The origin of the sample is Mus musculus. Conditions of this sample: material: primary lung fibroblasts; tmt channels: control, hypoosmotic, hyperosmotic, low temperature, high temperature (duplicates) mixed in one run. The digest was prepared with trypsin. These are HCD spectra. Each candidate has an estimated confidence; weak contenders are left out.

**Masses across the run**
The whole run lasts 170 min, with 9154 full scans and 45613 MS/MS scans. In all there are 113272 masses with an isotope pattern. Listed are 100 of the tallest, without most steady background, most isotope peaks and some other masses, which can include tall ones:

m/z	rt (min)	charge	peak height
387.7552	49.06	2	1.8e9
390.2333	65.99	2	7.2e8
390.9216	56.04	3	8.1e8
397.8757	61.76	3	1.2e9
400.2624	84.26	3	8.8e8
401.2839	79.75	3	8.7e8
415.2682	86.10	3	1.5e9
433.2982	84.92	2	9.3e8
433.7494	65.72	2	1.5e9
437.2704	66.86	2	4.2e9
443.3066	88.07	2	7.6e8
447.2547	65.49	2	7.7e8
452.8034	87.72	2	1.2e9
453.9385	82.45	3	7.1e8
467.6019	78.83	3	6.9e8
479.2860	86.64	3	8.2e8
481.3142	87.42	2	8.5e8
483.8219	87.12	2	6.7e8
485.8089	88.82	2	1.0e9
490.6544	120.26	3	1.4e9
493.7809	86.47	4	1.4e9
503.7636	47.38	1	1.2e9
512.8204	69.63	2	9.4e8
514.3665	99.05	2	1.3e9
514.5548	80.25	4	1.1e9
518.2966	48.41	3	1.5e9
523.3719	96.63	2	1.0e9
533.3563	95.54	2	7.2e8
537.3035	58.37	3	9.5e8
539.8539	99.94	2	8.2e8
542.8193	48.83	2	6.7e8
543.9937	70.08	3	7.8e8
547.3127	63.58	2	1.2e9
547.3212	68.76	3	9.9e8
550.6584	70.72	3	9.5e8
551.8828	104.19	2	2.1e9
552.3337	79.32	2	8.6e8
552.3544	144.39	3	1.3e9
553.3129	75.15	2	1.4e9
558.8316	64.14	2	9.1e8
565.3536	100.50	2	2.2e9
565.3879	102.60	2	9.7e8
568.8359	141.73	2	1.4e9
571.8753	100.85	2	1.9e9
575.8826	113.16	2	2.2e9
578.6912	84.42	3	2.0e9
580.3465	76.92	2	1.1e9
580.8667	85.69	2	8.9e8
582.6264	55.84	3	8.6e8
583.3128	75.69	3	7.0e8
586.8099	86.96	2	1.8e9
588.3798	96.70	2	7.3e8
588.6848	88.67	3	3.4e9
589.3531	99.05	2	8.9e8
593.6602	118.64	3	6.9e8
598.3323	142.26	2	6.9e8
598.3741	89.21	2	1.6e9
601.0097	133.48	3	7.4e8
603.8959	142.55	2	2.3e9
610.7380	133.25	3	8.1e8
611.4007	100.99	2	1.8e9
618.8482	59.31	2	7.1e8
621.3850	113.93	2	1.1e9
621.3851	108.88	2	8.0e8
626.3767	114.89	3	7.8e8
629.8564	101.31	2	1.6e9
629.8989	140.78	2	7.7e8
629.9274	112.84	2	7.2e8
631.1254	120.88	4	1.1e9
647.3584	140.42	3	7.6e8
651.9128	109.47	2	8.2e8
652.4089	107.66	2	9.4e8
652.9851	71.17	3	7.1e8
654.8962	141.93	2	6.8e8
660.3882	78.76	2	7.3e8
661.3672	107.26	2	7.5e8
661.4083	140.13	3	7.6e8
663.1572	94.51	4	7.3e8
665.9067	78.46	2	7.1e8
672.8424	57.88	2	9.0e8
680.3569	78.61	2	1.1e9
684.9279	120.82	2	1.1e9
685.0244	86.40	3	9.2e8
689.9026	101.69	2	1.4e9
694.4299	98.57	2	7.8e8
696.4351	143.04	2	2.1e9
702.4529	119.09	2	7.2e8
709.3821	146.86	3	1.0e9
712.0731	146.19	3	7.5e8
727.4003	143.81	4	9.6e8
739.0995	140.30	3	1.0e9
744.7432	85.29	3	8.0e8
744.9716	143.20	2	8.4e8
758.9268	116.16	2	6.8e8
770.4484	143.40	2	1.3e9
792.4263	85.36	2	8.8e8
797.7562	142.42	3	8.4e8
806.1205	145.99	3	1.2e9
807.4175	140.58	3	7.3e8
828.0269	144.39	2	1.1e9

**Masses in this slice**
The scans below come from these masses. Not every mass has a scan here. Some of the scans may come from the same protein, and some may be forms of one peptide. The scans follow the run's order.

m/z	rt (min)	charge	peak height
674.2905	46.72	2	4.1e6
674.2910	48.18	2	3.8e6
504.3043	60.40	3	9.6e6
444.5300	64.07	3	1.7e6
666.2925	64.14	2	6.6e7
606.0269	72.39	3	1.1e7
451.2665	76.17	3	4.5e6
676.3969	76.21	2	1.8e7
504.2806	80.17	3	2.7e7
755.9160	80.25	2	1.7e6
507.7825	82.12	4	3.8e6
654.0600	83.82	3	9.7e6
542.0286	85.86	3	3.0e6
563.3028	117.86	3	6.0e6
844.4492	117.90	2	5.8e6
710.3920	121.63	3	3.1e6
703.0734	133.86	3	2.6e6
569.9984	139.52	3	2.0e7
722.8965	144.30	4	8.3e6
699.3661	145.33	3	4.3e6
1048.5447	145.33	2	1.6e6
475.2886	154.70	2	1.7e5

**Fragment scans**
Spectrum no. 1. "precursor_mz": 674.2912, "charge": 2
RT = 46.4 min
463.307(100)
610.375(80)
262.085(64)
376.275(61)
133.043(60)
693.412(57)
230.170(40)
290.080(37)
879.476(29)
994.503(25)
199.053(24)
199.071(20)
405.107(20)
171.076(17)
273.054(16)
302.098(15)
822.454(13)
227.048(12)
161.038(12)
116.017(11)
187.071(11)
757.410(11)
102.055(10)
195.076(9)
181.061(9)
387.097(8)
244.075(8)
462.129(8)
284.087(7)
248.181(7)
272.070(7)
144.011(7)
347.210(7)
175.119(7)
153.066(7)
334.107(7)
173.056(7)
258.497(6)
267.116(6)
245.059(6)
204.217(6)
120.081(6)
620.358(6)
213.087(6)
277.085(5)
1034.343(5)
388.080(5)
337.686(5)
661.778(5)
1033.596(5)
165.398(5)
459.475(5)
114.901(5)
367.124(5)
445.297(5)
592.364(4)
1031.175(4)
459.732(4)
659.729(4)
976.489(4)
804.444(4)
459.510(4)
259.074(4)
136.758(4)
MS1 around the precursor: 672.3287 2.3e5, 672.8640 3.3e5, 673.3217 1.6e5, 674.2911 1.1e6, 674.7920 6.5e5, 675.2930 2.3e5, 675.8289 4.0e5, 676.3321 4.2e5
Marked peaks: 376.275 [y1], 463.307 [y2], 610.375 [y3], 757.410 [y4], 290.080 [b2], 405.107 [b3], 462.129 [b4], 445.297 [y2-18], 592.364 [y3-18], 693.412 [y4-64], 822.454 [y5-64], 879.476 [y6-64], 994.503 [y7-64], 272.070 [b2-18], 387.097 [b3-18], 133.043 [a1], 262.085 [a2], 173.056 [internal DG], 187.071 [internal GE], 259.074 [internal EM(+15.99)-18], 277.085 [internal EM(+15.99)], 284.087 [internal EDG-18], 302.098 [internal EDG], 334.107 [internal GEM(+15.99)], 102.055 [immonium E], 120.081 [immonium F], 230.170 [intact tag]
Top hit: C(+57.02)EDGEM(+15.99)FSK(+229.16) (99%)
Protein: CCN family member 1 (Ccn1, P18406)

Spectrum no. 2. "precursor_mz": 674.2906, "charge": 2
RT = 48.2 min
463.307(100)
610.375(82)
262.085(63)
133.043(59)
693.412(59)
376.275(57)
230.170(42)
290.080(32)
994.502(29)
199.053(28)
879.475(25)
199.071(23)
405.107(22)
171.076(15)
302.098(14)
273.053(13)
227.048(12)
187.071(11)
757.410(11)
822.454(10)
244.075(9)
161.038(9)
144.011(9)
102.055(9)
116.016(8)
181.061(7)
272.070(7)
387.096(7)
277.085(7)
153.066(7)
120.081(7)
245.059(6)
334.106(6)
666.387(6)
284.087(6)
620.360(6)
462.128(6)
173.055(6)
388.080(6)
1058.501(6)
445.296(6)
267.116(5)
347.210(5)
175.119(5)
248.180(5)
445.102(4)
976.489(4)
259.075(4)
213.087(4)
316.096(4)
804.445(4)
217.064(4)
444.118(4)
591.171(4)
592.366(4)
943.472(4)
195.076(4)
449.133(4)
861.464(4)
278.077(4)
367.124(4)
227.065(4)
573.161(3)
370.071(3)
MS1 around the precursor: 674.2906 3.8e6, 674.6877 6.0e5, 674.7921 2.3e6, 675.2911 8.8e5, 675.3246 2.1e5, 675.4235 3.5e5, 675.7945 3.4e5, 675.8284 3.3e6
Same precursor as scan 1, but 2 min later. Shared peaks include that scan's b2, b3, b4, y1, y2, y3 and y4.
Marked peaks: 376.275 [y1], 463.307 [y2], 610.375 [y3], 757.410 [y4], 943.472 [y6], 1058.501 [y7], 290.080 [b2], 405.107 [b3], 462.128 [b4], 591.171 [b5], 445.296 [y2-18], 592.366 [y3-18], 693.412 [y4-64], 822.454 [y5-64], 879.475 [y6-64], 994.502 [y7-64], 272.070 [b2-18], 387.096 [b3-18], 444.118 [b4-18], 573.161 [b5-18], 133.043 [a1], 262.085 [a2], 173.055 [internal DG], 187.071 [internal GE], 259.075 [internal EM(+15.99)-18], 277.085 [internal EM(+15.99)], 284.087 [internal EDG-18], 302.098 [internal EDG], 316.096 [internal GEM(+15.99)-18], 334.106 [internal GEM(+15.99)], 449.133 [internal DGEM(+15.99)], 102.055 [immonium E], 120.081 [immonium F], 230.170 [intact tag]
Top hit: C(+57.02)EDGEM(+15.99)FSK(+229.16) (99%)
Protein: CCN family member 1 (Ccn1, P18406)

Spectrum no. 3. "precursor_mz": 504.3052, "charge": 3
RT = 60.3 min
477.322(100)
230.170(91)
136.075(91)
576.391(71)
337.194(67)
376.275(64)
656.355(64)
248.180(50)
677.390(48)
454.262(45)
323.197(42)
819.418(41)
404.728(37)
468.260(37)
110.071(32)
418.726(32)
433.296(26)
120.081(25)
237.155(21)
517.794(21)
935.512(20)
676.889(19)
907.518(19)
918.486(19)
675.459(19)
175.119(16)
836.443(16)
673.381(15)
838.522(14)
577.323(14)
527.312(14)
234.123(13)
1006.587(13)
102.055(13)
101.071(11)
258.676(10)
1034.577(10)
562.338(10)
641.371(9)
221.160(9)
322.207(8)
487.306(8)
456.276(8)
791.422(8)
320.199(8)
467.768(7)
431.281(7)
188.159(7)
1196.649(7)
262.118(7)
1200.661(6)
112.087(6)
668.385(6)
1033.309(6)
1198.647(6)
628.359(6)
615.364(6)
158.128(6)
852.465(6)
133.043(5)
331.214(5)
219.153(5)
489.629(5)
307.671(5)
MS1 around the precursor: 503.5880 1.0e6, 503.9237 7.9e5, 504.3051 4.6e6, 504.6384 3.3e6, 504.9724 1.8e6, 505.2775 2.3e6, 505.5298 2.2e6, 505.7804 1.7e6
Marked peaks: 376.275 [y1], 477.322 [y2], 576.391 [y3], 675.459 [y4], 838.522 [y5], 237.155 [b2^2], 673.381 [b4], 337.194 [b4^2], 836.443 [b5], 418.726 [b5^2], 935.512 [b6], 468.260 [b6^2], 1034.577 [b7], 517.794 [b7^2], 456.276 [b2-17], 527.312 [b3-17], 656.355 [b4-17], 819.418 [b5-17], 918.486 [b6-17], 907.518 [a6], 1006.587 [a7], 102.055 [immonium E], 112.087 [immonium R-17], 136.075 [immonium Y], 230.170 [intact tag]
Top hit: (+229.16)-SRAEYVVTK(+229.16) (99%)
Protein: NADH dehydrogenase [ubiquinone] iron-sulfur protein 7, mitochondrial (Ndufs7, Q9DC70)

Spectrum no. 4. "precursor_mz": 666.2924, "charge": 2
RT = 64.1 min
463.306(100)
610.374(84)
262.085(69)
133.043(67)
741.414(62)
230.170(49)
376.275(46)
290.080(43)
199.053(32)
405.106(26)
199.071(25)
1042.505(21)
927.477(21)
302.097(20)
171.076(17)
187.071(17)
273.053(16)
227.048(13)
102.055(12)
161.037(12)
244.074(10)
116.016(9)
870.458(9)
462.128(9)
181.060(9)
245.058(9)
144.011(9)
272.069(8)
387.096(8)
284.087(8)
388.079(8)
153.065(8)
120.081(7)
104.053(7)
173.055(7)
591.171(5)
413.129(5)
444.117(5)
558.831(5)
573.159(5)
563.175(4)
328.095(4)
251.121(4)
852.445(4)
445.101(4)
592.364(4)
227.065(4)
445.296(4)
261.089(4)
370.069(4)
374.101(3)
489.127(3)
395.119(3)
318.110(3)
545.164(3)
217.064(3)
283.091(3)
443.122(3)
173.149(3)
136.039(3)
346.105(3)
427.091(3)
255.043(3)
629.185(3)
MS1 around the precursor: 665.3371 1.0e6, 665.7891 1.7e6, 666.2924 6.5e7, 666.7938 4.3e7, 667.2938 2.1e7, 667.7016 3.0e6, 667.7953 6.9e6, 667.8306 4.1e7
Compared with scan 2, the neutral mass is about 16.00 Da lighter. Recurring here: scan 2's b2, b3, b4, b5, y1, y2 and y3. Moved by the same mass: scan 2's y4 to 741.414, y6 to 927.477, y7 to 1042.505.
Marked peaks: 376.275 [y1], 463.306 [y2], 610.374 [y3], 741.414 [y4], 870.458 [y5], 927.477 [y6], 1042.505 [y7], 290.080 [b2], 405.106 [b3], 462.128 [b4], 591.171 [b5], 445.296 [y2-18], 592.364 [y3-18], 852.445 [y5-18], 272.069 [b2-18], 387.096 [b3-18], 444.117 [b4-18], 573.159 [b5-18], 133.043 [a1], 262.085 [a2], 563.175 [a5], 173.055 [internal DG], 187.071 [internal GE], 261.089 [internal EM], 284.087 [internal EDG-18], 302.097 [internal EDG], 318.110 [internal GEM], 102.055 [immonium E], 104.053 [immonium M], 120.081 [immonium F], 230.170 [intact tag]
Top hit: C(+57.02)EDGEMFSK(+229.16) (99%)
Protein: CCN family member 1 (Ccn1, P18406)

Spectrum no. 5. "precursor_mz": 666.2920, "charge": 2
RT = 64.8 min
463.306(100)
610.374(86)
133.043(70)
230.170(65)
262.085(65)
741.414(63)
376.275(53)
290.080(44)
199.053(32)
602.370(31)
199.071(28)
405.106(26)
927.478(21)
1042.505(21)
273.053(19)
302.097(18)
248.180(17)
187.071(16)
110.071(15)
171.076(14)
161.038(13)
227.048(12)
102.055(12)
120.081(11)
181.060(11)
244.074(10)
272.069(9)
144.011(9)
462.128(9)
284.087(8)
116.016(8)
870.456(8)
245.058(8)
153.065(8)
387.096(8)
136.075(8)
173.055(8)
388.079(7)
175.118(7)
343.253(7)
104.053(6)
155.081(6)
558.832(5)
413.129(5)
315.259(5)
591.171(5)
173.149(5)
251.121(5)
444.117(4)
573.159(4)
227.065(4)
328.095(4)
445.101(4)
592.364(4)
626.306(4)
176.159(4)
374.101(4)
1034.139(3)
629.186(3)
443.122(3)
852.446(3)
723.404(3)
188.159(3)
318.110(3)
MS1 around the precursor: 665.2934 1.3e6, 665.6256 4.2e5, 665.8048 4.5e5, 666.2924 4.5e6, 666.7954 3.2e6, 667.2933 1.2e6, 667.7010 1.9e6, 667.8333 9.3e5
Same precursor as scan 4. The peaks in common include that scan's b5, y1, y2, y3, y4, y5, y6 and y7.
Marked peaks: 376.275 [y1], 463.306 [y2], 610.374 [y3], 741.414 [y4], 870.456 [y5], 927.478 [y6], 1042.505 [y7], 290.080 [b2], 405.106 [b3], 462.128 [b4], 591.171 [b5], 592.364 [y3-18], 723.404 [y4-18], 852.446 [y5-18], 272.069 [b2-18], 387.096 [b3-18], 444.117 [b4-18], 573.159 [b5-18], 133.043 [a1], 262.085 [a2], 173.055 [internal DG], 187.071 [internal GE], 284.087 [internal EDG-18], 302.097 [internal EDG], 318.110 [internal GEM], 102.055 [immonium E], 104.053 [immonium M], 120.081 [immonium F], 230.170 [intact tag]
Top hit: C(+57.02)EDGEMFSK(+229.16) (99%)
Protein: CCN family member 1 (Ccn1, P18406)

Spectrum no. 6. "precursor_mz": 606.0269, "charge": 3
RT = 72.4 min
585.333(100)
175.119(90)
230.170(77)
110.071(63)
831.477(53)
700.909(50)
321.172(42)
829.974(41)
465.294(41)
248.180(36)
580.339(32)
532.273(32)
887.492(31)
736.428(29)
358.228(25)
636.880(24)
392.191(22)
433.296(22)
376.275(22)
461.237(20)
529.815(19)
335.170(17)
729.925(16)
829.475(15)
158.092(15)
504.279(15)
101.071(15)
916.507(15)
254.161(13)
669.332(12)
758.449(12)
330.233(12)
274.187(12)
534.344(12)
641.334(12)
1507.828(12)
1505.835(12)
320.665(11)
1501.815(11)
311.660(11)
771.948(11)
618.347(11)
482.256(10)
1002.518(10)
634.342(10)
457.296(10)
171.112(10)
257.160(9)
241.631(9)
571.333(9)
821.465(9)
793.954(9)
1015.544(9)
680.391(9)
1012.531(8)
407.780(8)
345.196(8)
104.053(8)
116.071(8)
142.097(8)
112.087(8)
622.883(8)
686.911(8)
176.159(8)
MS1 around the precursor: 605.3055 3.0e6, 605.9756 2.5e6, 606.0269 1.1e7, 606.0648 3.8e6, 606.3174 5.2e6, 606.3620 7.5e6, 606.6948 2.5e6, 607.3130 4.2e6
Marked peaks: 175.119 [y1], 274.187 [y2], 758.449 [y7], 887.492 [y8], 1002.518 [y9], 680.391 [y10^2], 729.925 [y11^2], 358.228 [b1], 457.296 [b2], 407.780 [b3^2], 465.294 [b4^2], 529.815 [b5^2], 580.339 [b6^2], 636.880 [b7^2], 700.909 [b8^2], 736.428 [b9^2], 771.948 [b10^2], 158.092 [y1-17], 257.160 [y2-17], 571.333 [b6-18^2], 330.233 [a1], 101.071 [immonium Q], 112.087 [immonium R-17], 230.170 [intact tag]
Top hit: (+229.16)-QVK(+229.16)DETLQAAVR (99%)
Protein: Calcium-independent phospholipase A2-gamma (Pnpla8, Q8K1N1)

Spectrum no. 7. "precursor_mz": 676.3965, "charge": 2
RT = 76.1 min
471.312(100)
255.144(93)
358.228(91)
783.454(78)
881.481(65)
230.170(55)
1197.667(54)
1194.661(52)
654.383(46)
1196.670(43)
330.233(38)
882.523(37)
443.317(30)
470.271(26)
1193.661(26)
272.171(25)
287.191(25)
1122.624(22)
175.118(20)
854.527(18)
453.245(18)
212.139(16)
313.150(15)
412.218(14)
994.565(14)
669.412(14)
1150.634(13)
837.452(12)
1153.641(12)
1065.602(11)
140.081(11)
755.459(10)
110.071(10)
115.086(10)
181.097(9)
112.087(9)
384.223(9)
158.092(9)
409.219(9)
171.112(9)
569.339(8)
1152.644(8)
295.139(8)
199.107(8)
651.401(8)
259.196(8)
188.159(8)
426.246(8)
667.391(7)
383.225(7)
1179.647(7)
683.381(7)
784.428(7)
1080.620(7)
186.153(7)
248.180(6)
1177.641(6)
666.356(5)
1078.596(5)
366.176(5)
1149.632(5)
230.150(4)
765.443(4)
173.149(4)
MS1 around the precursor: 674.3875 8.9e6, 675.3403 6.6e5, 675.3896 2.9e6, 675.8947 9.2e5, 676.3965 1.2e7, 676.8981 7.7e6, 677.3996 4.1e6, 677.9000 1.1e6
Marked peaks: 175.118 [y1], 272.171 [y2], 470.271 [y4], 569.339 [y5], 683.381 [y6], 784.428 [y7], 881.481 [y8], 994.565 [y9], 1065.602 [y10], 287.191 [b1], 358.228 [b2], 471.312 [b3], 669.412 [b5], 783.454 [b6], 882.523 [b7], 1080.620 [b9], 158.092 [y1-17], 255.144 [y2-17], 453.245 [y4-17], 666.356 [y6-17], 651.401 [b5-18], 765.443 [b6-18], 259.196 [a1], 330.233 [a2], 443.317 [a3], 755.459 [a6], 854.527 [a7], 667.391 [prec-18^2], 171.112 [internal PT-28], 181.097 [internal PT-18], 199.107 [internal PT], 295.139 [internal PTN-18], 313.150 [internal PTN], 383.225 [internal ALPT], 412.218 [internal PTNV], 112.087 [immonium R-17], 230.170 [intact tag]
Top hit: (+229.16)-GALPTNVPTPR (99%)
Protein: Cleavage stimulation factor subunit 2 (Cstf2, Q8BIQ5)

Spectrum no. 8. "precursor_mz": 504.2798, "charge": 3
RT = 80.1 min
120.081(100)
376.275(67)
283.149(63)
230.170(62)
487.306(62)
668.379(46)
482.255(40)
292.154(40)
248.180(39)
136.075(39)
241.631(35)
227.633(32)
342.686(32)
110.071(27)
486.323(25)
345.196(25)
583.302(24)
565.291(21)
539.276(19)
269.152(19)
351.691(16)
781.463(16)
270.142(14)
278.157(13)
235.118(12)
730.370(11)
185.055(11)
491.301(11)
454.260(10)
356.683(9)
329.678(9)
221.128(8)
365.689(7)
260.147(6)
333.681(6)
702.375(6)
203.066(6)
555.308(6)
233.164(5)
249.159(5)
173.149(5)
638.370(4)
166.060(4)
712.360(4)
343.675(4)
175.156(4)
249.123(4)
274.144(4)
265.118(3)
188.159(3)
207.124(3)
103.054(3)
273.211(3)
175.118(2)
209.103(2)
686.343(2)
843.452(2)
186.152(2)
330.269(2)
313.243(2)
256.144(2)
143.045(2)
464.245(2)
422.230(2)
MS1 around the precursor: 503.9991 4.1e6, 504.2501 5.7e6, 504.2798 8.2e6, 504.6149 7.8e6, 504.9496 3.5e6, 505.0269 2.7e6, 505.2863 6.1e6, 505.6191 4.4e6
Marked peaks: 376.275 [y1], 668.379 [y3], 781.463 [y4], 345.196 [b1], 482.255 [b2], 241.631 [b2^2], 583.302 [b3], 292.154 [b3^2], 730.370 [b4], 365.689 [b4^2], 843.452 [b5], 422.230 [b5^2], 487.306 [y2-18], 464.245 [b2-18], 565.291 [b3-18], 283.149 [b3-18^2], 712.360 [b4-18], 356.683 [b4-18^2], 454.260 [a2], 555.308 [a3], 702.375 [a4], 221.128 [internal TF-28], 249.123 [internal TF], 110.071 [immonium H], 120.081 [immonium F], 136.075 [immonium Y], 230.170 [intact tag]
Top hit: (+229.16)-DHTFLYEK(+229.16) (99%)
Protein: Ergosterol biosynthetic protein 28 homolog (Erg28, Q9ERY9)

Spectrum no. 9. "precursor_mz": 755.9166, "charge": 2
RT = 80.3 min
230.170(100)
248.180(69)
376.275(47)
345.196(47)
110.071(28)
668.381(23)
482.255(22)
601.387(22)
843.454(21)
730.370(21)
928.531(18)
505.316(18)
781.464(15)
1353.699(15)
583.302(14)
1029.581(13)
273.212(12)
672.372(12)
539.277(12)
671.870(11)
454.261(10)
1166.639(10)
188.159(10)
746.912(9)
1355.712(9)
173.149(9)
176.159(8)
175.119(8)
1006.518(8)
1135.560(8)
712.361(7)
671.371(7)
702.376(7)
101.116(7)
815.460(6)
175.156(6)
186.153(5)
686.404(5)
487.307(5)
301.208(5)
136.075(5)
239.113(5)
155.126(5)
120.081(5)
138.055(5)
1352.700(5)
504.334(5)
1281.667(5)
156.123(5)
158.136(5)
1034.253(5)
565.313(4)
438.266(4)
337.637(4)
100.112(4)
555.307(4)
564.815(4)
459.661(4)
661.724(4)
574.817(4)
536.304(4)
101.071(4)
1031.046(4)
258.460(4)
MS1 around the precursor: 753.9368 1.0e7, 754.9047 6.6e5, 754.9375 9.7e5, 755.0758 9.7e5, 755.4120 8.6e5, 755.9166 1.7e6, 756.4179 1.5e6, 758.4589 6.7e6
Same neutral mass as scan 8, at another charge and at about the same time. The peaks in common include scan 8's b1, b2, b3, b4, b5, y1, y3 and y4.
Marked peaks: 376.275 [y1], 505.316 [y2], 668.381 [y3], 781.464 [y4], 928.531 [y5], 1029.581 [y6], 1166.639 [y7], 345.196 [b1], 482.255 [b2], 583.302 [b3], 730.370 [b4], 843.454 [b5], 1006.518 [b6], 1135.560 [b7], 487.307 [y2-18], 574.817 [y7-18^2], 712.361 [b4-18], 454.261 [a2], 555.307 [a3], 702.376 [a4], 815.460 [a5], 746.912 [prec-18^2], 239.113 [internal HT], 110.071 [immonium H], 120.081 [immonium F], 136.075 [immonium Y], 230.170 [intact tag]
Top hit: (+229.16)-DHTFLYEK(+229.16) (99%)
Protein: Ergosterol biosynthetic protein 28 homolog (Erg28, Q9ERY9)

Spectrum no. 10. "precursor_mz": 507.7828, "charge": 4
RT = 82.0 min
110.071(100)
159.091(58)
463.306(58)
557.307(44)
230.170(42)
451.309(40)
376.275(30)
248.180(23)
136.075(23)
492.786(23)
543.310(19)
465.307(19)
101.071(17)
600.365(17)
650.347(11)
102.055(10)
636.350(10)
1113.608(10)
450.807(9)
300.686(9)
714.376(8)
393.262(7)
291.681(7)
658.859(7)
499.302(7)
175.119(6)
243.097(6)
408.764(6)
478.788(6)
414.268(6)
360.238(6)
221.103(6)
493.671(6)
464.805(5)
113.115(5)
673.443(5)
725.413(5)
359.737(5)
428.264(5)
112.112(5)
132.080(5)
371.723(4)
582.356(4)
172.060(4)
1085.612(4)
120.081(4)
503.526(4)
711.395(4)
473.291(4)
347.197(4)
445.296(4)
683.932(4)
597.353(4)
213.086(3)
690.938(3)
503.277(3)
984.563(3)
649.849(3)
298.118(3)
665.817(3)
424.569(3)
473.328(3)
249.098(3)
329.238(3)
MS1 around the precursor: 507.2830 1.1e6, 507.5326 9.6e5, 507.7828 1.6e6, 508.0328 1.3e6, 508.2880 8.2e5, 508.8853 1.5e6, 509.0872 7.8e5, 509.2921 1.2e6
Marked peaks: 376.275 [y1], 463.306 [y2], 600.365 [y3], 300.686 [y3^2], 329.238 [b1], 371.723 [b4^2], 428.264 [b5^2], 984.563 [b6], 492.786 [b6^2], 1113.608 [b7], 557.307 [b7^2], 650.347 [b8^2], 714.376 [b9^2], 445.296 [y2-18], 582.356 [y3-18], 291.681 [y3-18^2], 711.395 [y4-17], 597.353 [b3-17], 725.413 [b4-17], 1085.612 [a7], 503.277 [prec-17^4], 101.071 [immonium Q], 102.055 [immonium E], 110.071 [immonium H], 159.091 [immonium W], 230.170 [intact tag], 503.526 [prec-17^4 M+1]
Top hit: (+229.16)-VREQLEEWQHSK(+229.16) as its M+1 isotope (99%)
Protein: Myosin phosphatase Rho-interacting protein (Mprip, Q5SWZ5)

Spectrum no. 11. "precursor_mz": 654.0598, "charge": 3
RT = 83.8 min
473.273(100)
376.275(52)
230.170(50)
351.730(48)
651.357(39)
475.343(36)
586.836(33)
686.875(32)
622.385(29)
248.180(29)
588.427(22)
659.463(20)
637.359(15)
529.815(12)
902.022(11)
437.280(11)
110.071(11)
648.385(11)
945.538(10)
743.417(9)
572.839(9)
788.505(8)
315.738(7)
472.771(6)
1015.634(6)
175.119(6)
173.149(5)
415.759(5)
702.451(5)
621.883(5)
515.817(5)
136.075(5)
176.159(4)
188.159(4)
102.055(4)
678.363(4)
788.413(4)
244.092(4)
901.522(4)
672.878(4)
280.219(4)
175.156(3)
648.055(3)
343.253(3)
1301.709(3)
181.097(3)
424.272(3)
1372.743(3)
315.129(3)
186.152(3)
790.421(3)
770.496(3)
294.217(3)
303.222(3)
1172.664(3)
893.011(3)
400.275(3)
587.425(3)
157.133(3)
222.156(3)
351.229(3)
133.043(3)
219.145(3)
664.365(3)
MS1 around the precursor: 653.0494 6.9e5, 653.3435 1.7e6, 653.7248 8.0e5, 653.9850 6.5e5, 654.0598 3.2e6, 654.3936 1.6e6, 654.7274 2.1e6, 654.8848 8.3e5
Marked peaks: 376.275 [y1], 475.343 [y2], 588.427 [y3], 659.463 [y4], 788.505 [y5], 1015.634 [y7], 587.425 [b1], 294.217 [b1^2], 702.451 [b2], 351.730 [b2^2], 415.759 [b3^2], 945.538 [b4], 473.273 [b4^2], 529.815 [b5^2], 1172.664 [b6], 586.836 [b6^2], 1301.709 [b7], 651.357 [b7^2], 1372.743 [b8], 686.875 [b8^2], 743.417 [b9^2], 770.496 [y5-18], 678.363 [b8-17^2], 648.055 [prec-18^3], 648.385 [prec-17^3], 244.092 [internal DQ], 315.129 [internal NEA], 102.055 [immonium E], 230.170 [intact tag]
Top hit: (+229.16)-K(+229.16)DQDLNEALVK(+229.16) (99%)
Protein: Myosin phosphatase Rho-interacting protein (Mprip, Q5SWZ5)

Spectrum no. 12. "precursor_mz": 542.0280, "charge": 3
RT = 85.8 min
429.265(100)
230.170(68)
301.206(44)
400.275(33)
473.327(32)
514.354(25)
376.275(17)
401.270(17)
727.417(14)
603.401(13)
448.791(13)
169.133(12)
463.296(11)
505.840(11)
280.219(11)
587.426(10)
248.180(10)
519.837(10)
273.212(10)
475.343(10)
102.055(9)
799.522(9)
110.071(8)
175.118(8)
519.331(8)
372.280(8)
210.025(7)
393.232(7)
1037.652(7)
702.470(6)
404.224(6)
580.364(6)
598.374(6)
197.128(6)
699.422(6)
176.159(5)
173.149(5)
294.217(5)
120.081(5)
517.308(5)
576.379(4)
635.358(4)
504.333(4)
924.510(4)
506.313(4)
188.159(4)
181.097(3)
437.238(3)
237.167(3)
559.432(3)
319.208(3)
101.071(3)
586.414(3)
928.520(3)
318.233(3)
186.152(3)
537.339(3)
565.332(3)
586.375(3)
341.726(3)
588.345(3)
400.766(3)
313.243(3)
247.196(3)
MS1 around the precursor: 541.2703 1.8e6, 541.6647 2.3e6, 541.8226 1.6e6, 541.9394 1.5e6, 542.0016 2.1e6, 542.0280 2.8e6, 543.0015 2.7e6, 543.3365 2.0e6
Marked peaks: 376.275 [y1], 473.327 [y2], 237.167 [y2^2], 586.414 [y3], 1037.652 [y8], 519.331 [y8^2], 587.426 [b1], 294.217 [b1^2], 463.296 [b5^2], 519.837 [b6^2], 576.379 [b7^2], 559.432 [a1], 230.170 [intact tag]
Top hit: (+229.16)-K(+229.16)PPGSLLPK(+229.16) (99%)
Protein: Acyl-CoA dehydrogenase family member 11 (Acad11, Q80XL6)

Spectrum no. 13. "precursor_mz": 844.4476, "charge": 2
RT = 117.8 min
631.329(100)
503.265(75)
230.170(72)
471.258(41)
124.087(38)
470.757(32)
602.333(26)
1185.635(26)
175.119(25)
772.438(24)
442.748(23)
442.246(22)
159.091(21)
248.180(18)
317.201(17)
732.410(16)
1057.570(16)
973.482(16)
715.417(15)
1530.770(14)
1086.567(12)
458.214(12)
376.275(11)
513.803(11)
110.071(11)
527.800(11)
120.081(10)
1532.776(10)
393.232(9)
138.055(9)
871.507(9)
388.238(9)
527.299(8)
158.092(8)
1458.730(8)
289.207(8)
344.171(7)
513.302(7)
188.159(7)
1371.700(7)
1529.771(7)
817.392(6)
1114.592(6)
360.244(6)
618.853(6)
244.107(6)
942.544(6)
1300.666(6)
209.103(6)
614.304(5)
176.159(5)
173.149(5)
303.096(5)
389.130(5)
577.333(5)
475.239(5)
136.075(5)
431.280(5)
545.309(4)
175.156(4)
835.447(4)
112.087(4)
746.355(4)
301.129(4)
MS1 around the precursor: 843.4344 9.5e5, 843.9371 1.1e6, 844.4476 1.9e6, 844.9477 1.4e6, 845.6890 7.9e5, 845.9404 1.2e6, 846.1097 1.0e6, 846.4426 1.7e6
Marked peaks: 175.119 [y1], 475.239 [y4], 631.329 [y6], 746.355 [y7], 817.392 [y8], 973.482 [y10], 1086.567 [y11], 1185.635 [y12], 1300.666 [y13], 1371.700 [y14], 317.201 [b1], 388.238 [b2], 503.265 [b3], 602.333 [b4], 715.417 [b5], 772.438 [b6], 871.507 [b7], 942.544 [b8], 1057.570 [b9], 1114.592 [b10], 158.092 [y1-17], 344.171 [y2-17], 458.214 [y4-17], 614.304 [y6-17], 289.207 [a1], 360.244 [a2], 835.447 [prec-18^2], 244.107 [internal GW], 301.129 [internal GGW], 112.087 [immonium R-17], 159.091 [immonium W], 230.170 [intact tag]
Top hit: (+229.16)-SADVLGVADGVGGWR (99%)
Protein: Protein phosphatase PTC7 homolog (Pptc7, Q6NVE9)

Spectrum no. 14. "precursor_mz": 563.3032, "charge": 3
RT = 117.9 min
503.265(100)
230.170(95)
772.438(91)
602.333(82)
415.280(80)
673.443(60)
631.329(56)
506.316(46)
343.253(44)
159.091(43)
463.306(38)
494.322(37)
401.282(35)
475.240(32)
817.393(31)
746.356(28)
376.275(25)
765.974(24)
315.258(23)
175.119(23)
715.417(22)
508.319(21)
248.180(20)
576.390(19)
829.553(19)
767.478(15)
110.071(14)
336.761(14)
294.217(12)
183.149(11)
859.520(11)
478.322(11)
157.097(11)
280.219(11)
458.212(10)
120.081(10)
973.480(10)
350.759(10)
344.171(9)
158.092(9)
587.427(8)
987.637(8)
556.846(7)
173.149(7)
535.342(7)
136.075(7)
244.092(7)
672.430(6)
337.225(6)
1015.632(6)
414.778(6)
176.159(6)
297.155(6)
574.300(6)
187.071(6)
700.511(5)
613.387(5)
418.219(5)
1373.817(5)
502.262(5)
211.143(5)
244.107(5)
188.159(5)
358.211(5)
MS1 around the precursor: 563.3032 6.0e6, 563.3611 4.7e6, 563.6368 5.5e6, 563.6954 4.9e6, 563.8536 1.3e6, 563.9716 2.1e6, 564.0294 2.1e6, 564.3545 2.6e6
Same neutral mass as scan 13, in a different charge state and at about the same time. The peaks in common include scan 13's b5, b6, y1, y4, y6, y7, y8 and y10.
Marked peaks: 175.119 [y1], 418.219 [y3], 475.240 [y4], 631.329 [y6], 746.356 [y7], 817.393 [y8], 973.480 [y10], 503.265 [b3], 602.333 [b4], 715.417 [b5], 772.438 [b6], 158.092 [y1-17], 344.171 [y2-17], 458.212 [y4-17], 244.092 [internal ADG], 159.091 [immonium W], 230.170 [intact tag]
Top hit: (+229.16)-SADVLGVADGVGGWR (99%)
Protein: Protein phosphatase PTC7 homolog (Pptc7, Q6NVE9)
Probable second peptide in the scan: (+229.16)-K(+229.16)LEWPLSK(+229.16)/3 at m/z 563.36, with 376.275 [y1], 463.306 [y2], 576.390 [y3], 673.443 [y4], 700.511 [b2], 829.553 [b3], 859.520 [y5], 1015.632 [b4]

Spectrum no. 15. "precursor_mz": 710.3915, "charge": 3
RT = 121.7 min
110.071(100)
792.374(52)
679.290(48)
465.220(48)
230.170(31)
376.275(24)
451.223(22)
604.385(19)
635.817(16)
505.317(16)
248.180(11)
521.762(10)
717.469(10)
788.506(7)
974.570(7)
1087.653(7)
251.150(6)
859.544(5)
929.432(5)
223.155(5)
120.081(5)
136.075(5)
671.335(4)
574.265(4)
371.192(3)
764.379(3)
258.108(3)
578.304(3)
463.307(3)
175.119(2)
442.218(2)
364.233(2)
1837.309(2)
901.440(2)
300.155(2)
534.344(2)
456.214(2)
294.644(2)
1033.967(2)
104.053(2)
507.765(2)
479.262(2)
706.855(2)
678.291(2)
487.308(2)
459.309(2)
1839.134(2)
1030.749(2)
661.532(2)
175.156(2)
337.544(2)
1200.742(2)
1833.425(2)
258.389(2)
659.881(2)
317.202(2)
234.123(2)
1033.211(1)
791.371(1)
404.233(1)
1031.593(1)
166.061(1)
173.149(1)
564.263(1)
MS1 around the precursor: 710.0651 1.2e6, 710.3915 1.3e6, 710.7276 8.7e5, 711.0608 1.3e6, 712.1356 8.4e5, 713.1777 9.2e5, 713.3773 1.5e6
Marked peaks: 376.275 [y1], 505.317 [y2], 604.385 [y3], 717.469 [y4], 788.506 [y5], 859.544 [y6], 974.570 [y7], 1087.653 [y8], 1200.742 [y9], 317.202 [b1], 404.233 [b2], 564.263 [b3], 679.290 [b4], 792.374 [b5], 929.432 [b6], 465.220 [b6^2], 521.762 [b7^2], 578.304 [b8^2], 635.817 [b9^2], 671.335 [b10^2], 706.855 [b11^2], 487.308 [y2-18], 456.214 [b6-18^2], 764.379 [a5], 901.440 [a6], 223.155 [internal LH-28], 251.150 [internal LH], 258.108 [internal DAA], 300.155 [internal LDA], 364.233 [internal LHI], 371.192 [internal LDAA], 479.262 [internal DLHI], 110.071 [immonium H], 230.170 [intact tag]
Top hit: (+229.16)-SSC(+57.02)DLHILDAAIVEK(+229.16) (99%)
Protein: 5'-3' exoribonuclease 1 (Xrn1, P97789)

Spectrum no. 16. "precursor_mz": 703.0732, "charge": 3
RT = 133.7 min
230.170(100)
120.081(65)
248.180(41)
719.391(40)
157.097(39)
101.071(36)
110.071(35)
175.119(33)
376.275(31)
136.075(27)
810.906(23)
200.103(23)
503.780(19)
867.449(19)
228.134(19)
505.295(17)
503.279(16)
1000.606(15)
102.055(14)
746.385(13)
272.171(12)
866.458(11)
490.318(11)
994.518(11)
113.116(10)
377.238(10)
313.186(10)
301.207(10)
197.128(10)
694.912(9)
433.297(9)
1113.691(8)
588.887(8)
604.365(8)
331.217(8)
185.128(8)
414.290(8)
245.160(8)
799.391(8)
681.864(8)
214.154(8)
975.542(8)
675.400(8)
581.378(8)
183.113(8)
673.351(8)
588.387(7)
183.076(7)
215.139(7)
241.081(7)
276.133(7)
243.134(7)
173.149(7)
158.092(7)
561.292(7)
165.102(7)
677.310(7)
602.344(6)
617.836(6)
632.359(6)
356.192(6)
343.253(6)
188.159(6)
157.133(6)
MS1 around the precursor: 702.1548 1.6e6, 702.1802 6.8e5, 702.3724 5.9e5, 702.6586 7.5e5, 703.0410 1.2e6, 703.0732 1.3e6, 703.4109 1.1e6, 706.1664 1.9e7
Marked peaks: 175.119 [y1], 272.171 [y2], 1000.606 [y7], 1113.691 [y8], 694.912 [y10^2], 377.238 [b1], 505.295 [b2], 604.365 [b3], 719.391 [b4], 866.458 [b5], 994.518 [b6], 158.092 [y1-17], 101.071 [immonium Q], 120.081 [immonium F], 230.170 [intact tag]
Top hit: (+229.16)-FQVDFQLGNSLK(+229.16)PR (99%)
Protein: Galectin-8 (Lgals8, Q9JL15)

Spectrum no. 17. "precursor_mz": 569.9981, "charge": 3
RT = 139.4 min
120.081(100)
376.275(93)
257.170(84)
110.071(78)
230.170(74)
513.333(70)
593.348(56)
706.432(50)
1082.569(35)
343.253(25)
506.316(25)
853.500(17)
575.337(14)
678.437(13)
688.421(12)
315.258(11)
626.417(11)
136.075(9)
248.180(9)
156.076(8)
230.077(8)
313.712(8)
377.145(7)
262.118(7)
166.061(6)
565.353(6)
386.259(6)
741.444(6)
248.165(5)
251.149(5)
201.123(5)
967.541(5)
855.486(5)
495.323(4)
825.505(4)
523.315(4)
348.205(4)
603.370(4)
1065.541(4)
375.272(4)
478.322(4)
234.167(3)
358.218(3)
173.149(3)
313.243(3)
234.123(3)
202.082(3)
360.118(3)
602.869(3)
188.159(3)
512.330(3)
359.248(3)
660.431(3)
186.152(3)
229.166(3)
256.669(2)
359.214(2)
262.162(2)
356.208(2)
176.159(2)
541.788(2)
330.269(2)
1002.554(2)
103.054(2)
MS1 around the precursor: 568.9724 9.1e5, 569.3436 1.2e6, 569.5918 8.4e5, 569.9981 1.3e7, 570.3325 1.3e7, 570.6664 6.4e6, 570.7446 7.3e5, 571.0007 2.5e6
Marked peaks: 376.275 [y1], 513.333 [y2], 257.170 [y2^2], 626.417 [y3], 313.712 [y3^2], 741.444 [y4], 855.486 [y5], 1002.554 [y6], 343.253 [b1], 506.316 [b2], 593.348 [b3], 706.432 [b4], 853.500 [b5], 967.541 [b6], 1082.569 [b7], 359.248 [y1-17], 495.323 [y2-18], 575.337 [b3-18], 688.421 [b4-18], 1065.541 [b7-17], 315.258 [a1], 478.322 [a2], 565.353 [a3], 678.437 [a4], 825.505 [a5], 201.123 [internal SL], 202.082 [internal ND-28], 230.077 [internal ND], 234.123 [internal FN-28], 251.149 [internal IH], 262.118 [internal FN], 377.145 [internal FND], 110.071 [immonium H], 120.081 [immonium F], 136.075 [immonium Y], 230.170 [intact tag]
Top hit: (+229.16)-LYSLFNDIHK(+229.16) (99%)
Protein: CCN family member 1 (Ccn1, P18406)

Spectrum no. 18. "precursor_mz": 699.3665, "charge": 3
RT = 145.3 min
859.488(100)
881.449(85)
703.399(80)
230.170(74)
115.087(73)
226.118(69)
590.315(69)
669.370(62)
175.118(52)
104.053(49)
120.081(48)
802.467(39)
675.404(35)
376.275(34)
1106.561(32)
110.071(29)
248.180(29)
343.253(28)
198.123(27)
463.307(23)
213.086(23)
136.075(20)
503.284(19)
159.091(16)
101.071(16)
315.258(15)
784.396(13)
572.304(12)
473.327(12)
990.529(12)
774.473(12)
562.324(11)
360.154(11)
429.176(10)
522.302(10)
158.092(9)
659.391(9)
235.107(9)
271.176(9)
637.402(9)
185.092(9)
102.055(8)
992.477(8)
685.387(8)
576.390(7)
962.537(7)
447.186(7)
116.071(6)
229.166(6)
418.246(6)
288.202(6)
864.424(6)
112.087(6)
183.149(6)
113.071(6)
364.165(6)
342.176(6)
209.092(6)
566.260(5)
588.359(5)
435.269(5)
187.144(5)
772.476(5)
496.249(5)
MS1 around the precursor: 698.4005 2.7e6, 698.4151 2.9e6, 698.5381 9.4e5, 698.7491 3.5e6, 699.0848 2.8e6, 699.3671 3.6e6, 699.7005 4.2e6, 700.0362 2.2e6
Marked peaks: 175.118 [y1], 288.202 [y2], 435.269 [y3], 522.302 [y4], 669.370 [y5], 784.396 [y6], 881.449 [y7], 1106.561 [y9], 343.253 [b1], 503.284 [b2], 590.315 [b3], 703.399 [b4], 802.467 [b5], 859.488 [b6], 990.529 [b7], 158.092 [y1-17], 271.176 [y2-17], 418.246 [y3-17], 864.424 [y7-17], 992.477 [y8-17], 496.249 [y8-18^2], 572.304 [b3-18], 685.387 [b4-18], 315.258 [a1], 562.324 [a3], 675.404 [a4], 774.473 [a5], 962.537 [a7], 185.092 [internal PD-28], 198.123 [internal PQ-28], 213.086 [internal PD], 226.118 [internal PQ], 235.107 [internal FS], 360.154 [internal PDF], 447.186 [internal PDFS], 101.071 [immonium Q], 104.053 [immonium M], 112.087 [immonium R-17], 120.081 [immonium F], 230.170 [intact tag]
Top hit: (+229.16)-IC(+57.02)SLVGMPQPDFSFLR (99%)
Protein: 5'-3' exoribonuclease 1 (Xrn1, P97789)

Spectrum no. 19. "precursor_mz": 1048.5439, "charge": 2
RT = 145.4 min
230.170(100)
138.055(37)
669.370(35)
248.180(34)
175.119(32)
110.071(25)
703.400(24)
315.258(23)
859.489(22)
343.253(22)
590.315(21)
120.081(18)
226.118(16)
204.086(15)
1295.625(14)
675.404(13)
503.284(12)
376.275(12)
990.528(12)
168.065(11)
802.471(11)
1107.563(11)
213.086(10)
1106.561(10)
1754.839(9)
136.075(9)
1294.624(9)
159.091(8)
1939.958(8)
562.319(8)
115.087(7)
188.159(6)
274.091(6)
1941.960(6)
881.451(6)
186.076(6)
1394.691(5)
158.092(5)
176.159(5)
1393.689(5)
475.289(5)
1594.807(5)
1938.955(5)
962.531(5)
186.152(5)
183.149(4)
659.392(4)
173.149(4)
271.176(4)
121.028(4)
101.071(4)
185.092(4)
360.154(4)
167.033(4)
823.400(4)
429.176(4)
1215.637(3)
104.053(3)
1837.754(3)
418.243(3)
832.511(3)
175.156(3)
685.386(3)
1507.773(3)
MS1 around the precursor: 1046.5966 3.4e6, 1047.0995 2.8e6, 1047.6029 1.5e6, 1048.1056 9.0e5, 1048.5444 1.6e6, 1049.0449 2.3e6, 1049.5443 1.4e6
The same neutral mass as scan 18, at another charge and at about the same time. The peaks in common include that scan's b4, b5, b6, b7, y1, y5, y7 and y9.
Marked peaks: 175.119 [y1], 669.370 [y5], 881.451 [y7], 1106.561 [y9], 1294.624 [y11], 1393.689 [y12], 343.253 [b1], 503.284 [b2], 590.315 [b3], 703.400 [b4], 802.471 [b5], 859.489 [b6], 990.528 [b7], 1215.637 [b9], 158.092 [y1-17], 271.176 [y2-17], 418.243 [y3-17], 685.386 [b4-18], 315.258 [a1], 475.289 [a2], 562.319 [a3], 675.404 [a4], 962.531 [a7], 185.092 [internal PD-28], 213.086 [internal PD], 226.118 [internal PQ], 360.154 [internal PDF], 101.071 [immonium Q], 104.053 [immonium M], 120.081 [immonium F], 230.170 [intact tag], 1107.563 [y9 M+1], 1295.625 [y11 M+1], 1394.691 [y12 M+1]
Top hit: (+229.16)-IC(+57.02)SLVGMPQPDFSFLR (99%)
Protein: 5'-3' exoribonuclease 1 (Xrn1, P97789)

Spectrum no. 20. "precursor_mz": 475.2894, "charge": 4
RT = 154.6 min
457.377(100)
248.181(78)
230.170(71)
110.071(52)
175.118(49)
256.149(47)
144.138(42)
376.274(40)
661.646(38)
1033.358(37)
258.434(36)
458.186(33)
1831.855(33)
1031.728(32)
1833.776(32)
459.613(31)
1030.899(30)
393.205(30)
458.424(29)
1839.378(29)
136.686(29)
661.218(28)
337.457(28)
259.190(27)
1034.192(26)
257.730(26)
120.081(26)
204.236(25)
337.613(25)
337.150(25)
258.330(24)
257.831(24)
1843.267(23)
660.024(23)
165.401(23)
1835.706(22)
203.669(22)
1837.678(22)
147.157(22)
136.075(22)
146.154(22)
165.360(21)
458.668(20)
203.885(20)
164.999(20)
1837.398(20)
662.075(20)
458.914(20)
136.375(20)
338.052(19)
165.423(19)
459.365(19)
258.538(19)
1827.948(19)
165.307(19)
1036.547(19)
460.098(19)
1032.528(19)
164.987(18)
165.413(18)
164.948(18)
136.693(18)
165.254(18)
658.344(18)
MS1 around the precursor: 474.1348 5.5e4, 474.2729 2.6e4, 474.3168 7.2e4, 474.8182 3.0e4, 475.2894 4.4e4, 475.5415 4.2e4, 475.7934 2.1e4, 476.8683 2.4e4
Marked peaks: -
Top hit: unassigned

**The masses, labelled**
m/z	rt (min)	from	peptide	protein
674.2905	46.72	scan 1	C(+57.02)EDGEM(+15.99)FSK(+229.16)	Ccn1
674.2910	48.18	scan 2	C(+57.02)EDGEM(+15.99)FSK(+229.16)	Ccn1
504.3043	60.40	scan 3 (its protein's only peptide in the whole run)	(+229.16)-SRAEYVVTK(+229.16)	Ndufs7 (rests on one peptide)
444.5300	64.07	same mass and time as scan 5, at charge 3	C(+57.02)EDGEMFSK(+229.16)	Ccn1
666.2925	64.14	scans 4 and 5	C(+57.02)EDGEMFSK(+229.16)	Ccn1
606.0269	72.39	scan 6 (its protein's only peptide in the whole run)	(+229.16)-QVK(+229.16)DETLQAAVR	Pnpla8 (rests on one peptide)
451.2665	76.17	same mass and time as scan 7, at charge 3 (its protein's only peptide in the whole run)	(+229.16)-GALPTNVPTPR	Cstf2 (rests on one peptide)
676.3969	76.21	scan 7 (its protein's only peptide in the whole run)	(+229.16)-GALPTNVPTPR	Cstf2 (rests on one peptide)
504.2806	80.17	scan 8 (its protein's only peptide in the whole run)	(+229.16)-DHTFLYEK(+229.16)	Erg28 (rests on one peptide)
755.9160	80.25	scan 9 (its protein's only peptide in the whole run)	(+229.16)-DHTFLYEK(+229.16)	Erg28 (rests on one peptide)
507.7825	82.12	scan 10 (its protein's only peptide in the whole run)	(+229.16)-VREQLEEWQHSK(+229.16) as its M+1 isotope	Mprip (rests on one peptide)
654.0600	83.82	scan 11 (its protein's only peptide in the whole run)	(+229.16)-K(+229.16)DQDLNEALVK(+229.16)	Mprip (rests on one peptide)
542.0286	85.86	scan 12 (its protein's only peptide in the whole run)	(+229.16)-K(+229.16)PPGSLLPK(+229.16)	Acad11 (rests on one peptide)
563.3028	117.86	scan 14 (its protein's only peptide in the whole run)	(+229.16)-SADVLGVADGVGGWR	Pptc7 (rests on one peptide)
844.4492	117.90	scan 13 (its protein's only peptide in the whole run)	(+229.16)-SADVLGVADGVGGWR	Pptc7 (rests on one peptide)
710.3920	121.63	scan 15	(+229.16)-SSC(+57.02)DLHILDAAIVEK(+229.16)	Xrn1
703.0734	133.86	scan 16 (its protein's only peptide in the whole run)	(+229.16)-FQVDFQLGNSLK(+229.16)PR	Lgals8 (rests on one peptide)
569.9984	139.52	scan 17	(+229.16)-LYSLFNDIHK(+229.16)	Ccn1
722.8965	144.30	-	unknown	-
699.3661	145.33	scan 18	(+229.16)-IC(+57.02)SLVGMPQPDFSFLR	Xrn1
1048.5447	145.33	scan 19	(+229.16)-IC(+57.02)SLVGMPQPDFSFLR	Xrn1
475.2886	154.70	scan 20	unknown	-

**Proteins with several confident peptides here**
- Scans 1, 2, 4, 5 and 17: 2 peptides of CCN family member 1 (Ccn1, P18406). These scans cover residues 335-343 and 367-376 of its 379 residues.
- Scans 10 and 11: 2 peptides of Myosin phosphatase Rho-interacting protein (Mprip, Q5SWZ5). These scans cover residues 779-790 and 1029-1039 of its 2269 residues.
- Scans 15, 18 and 19: 2 peptides of 5'-3' exoribonuclease 1 (Xrn1, P97789). These scans cover residues 1045-1059 and 1477-1492 of its 1719 residues.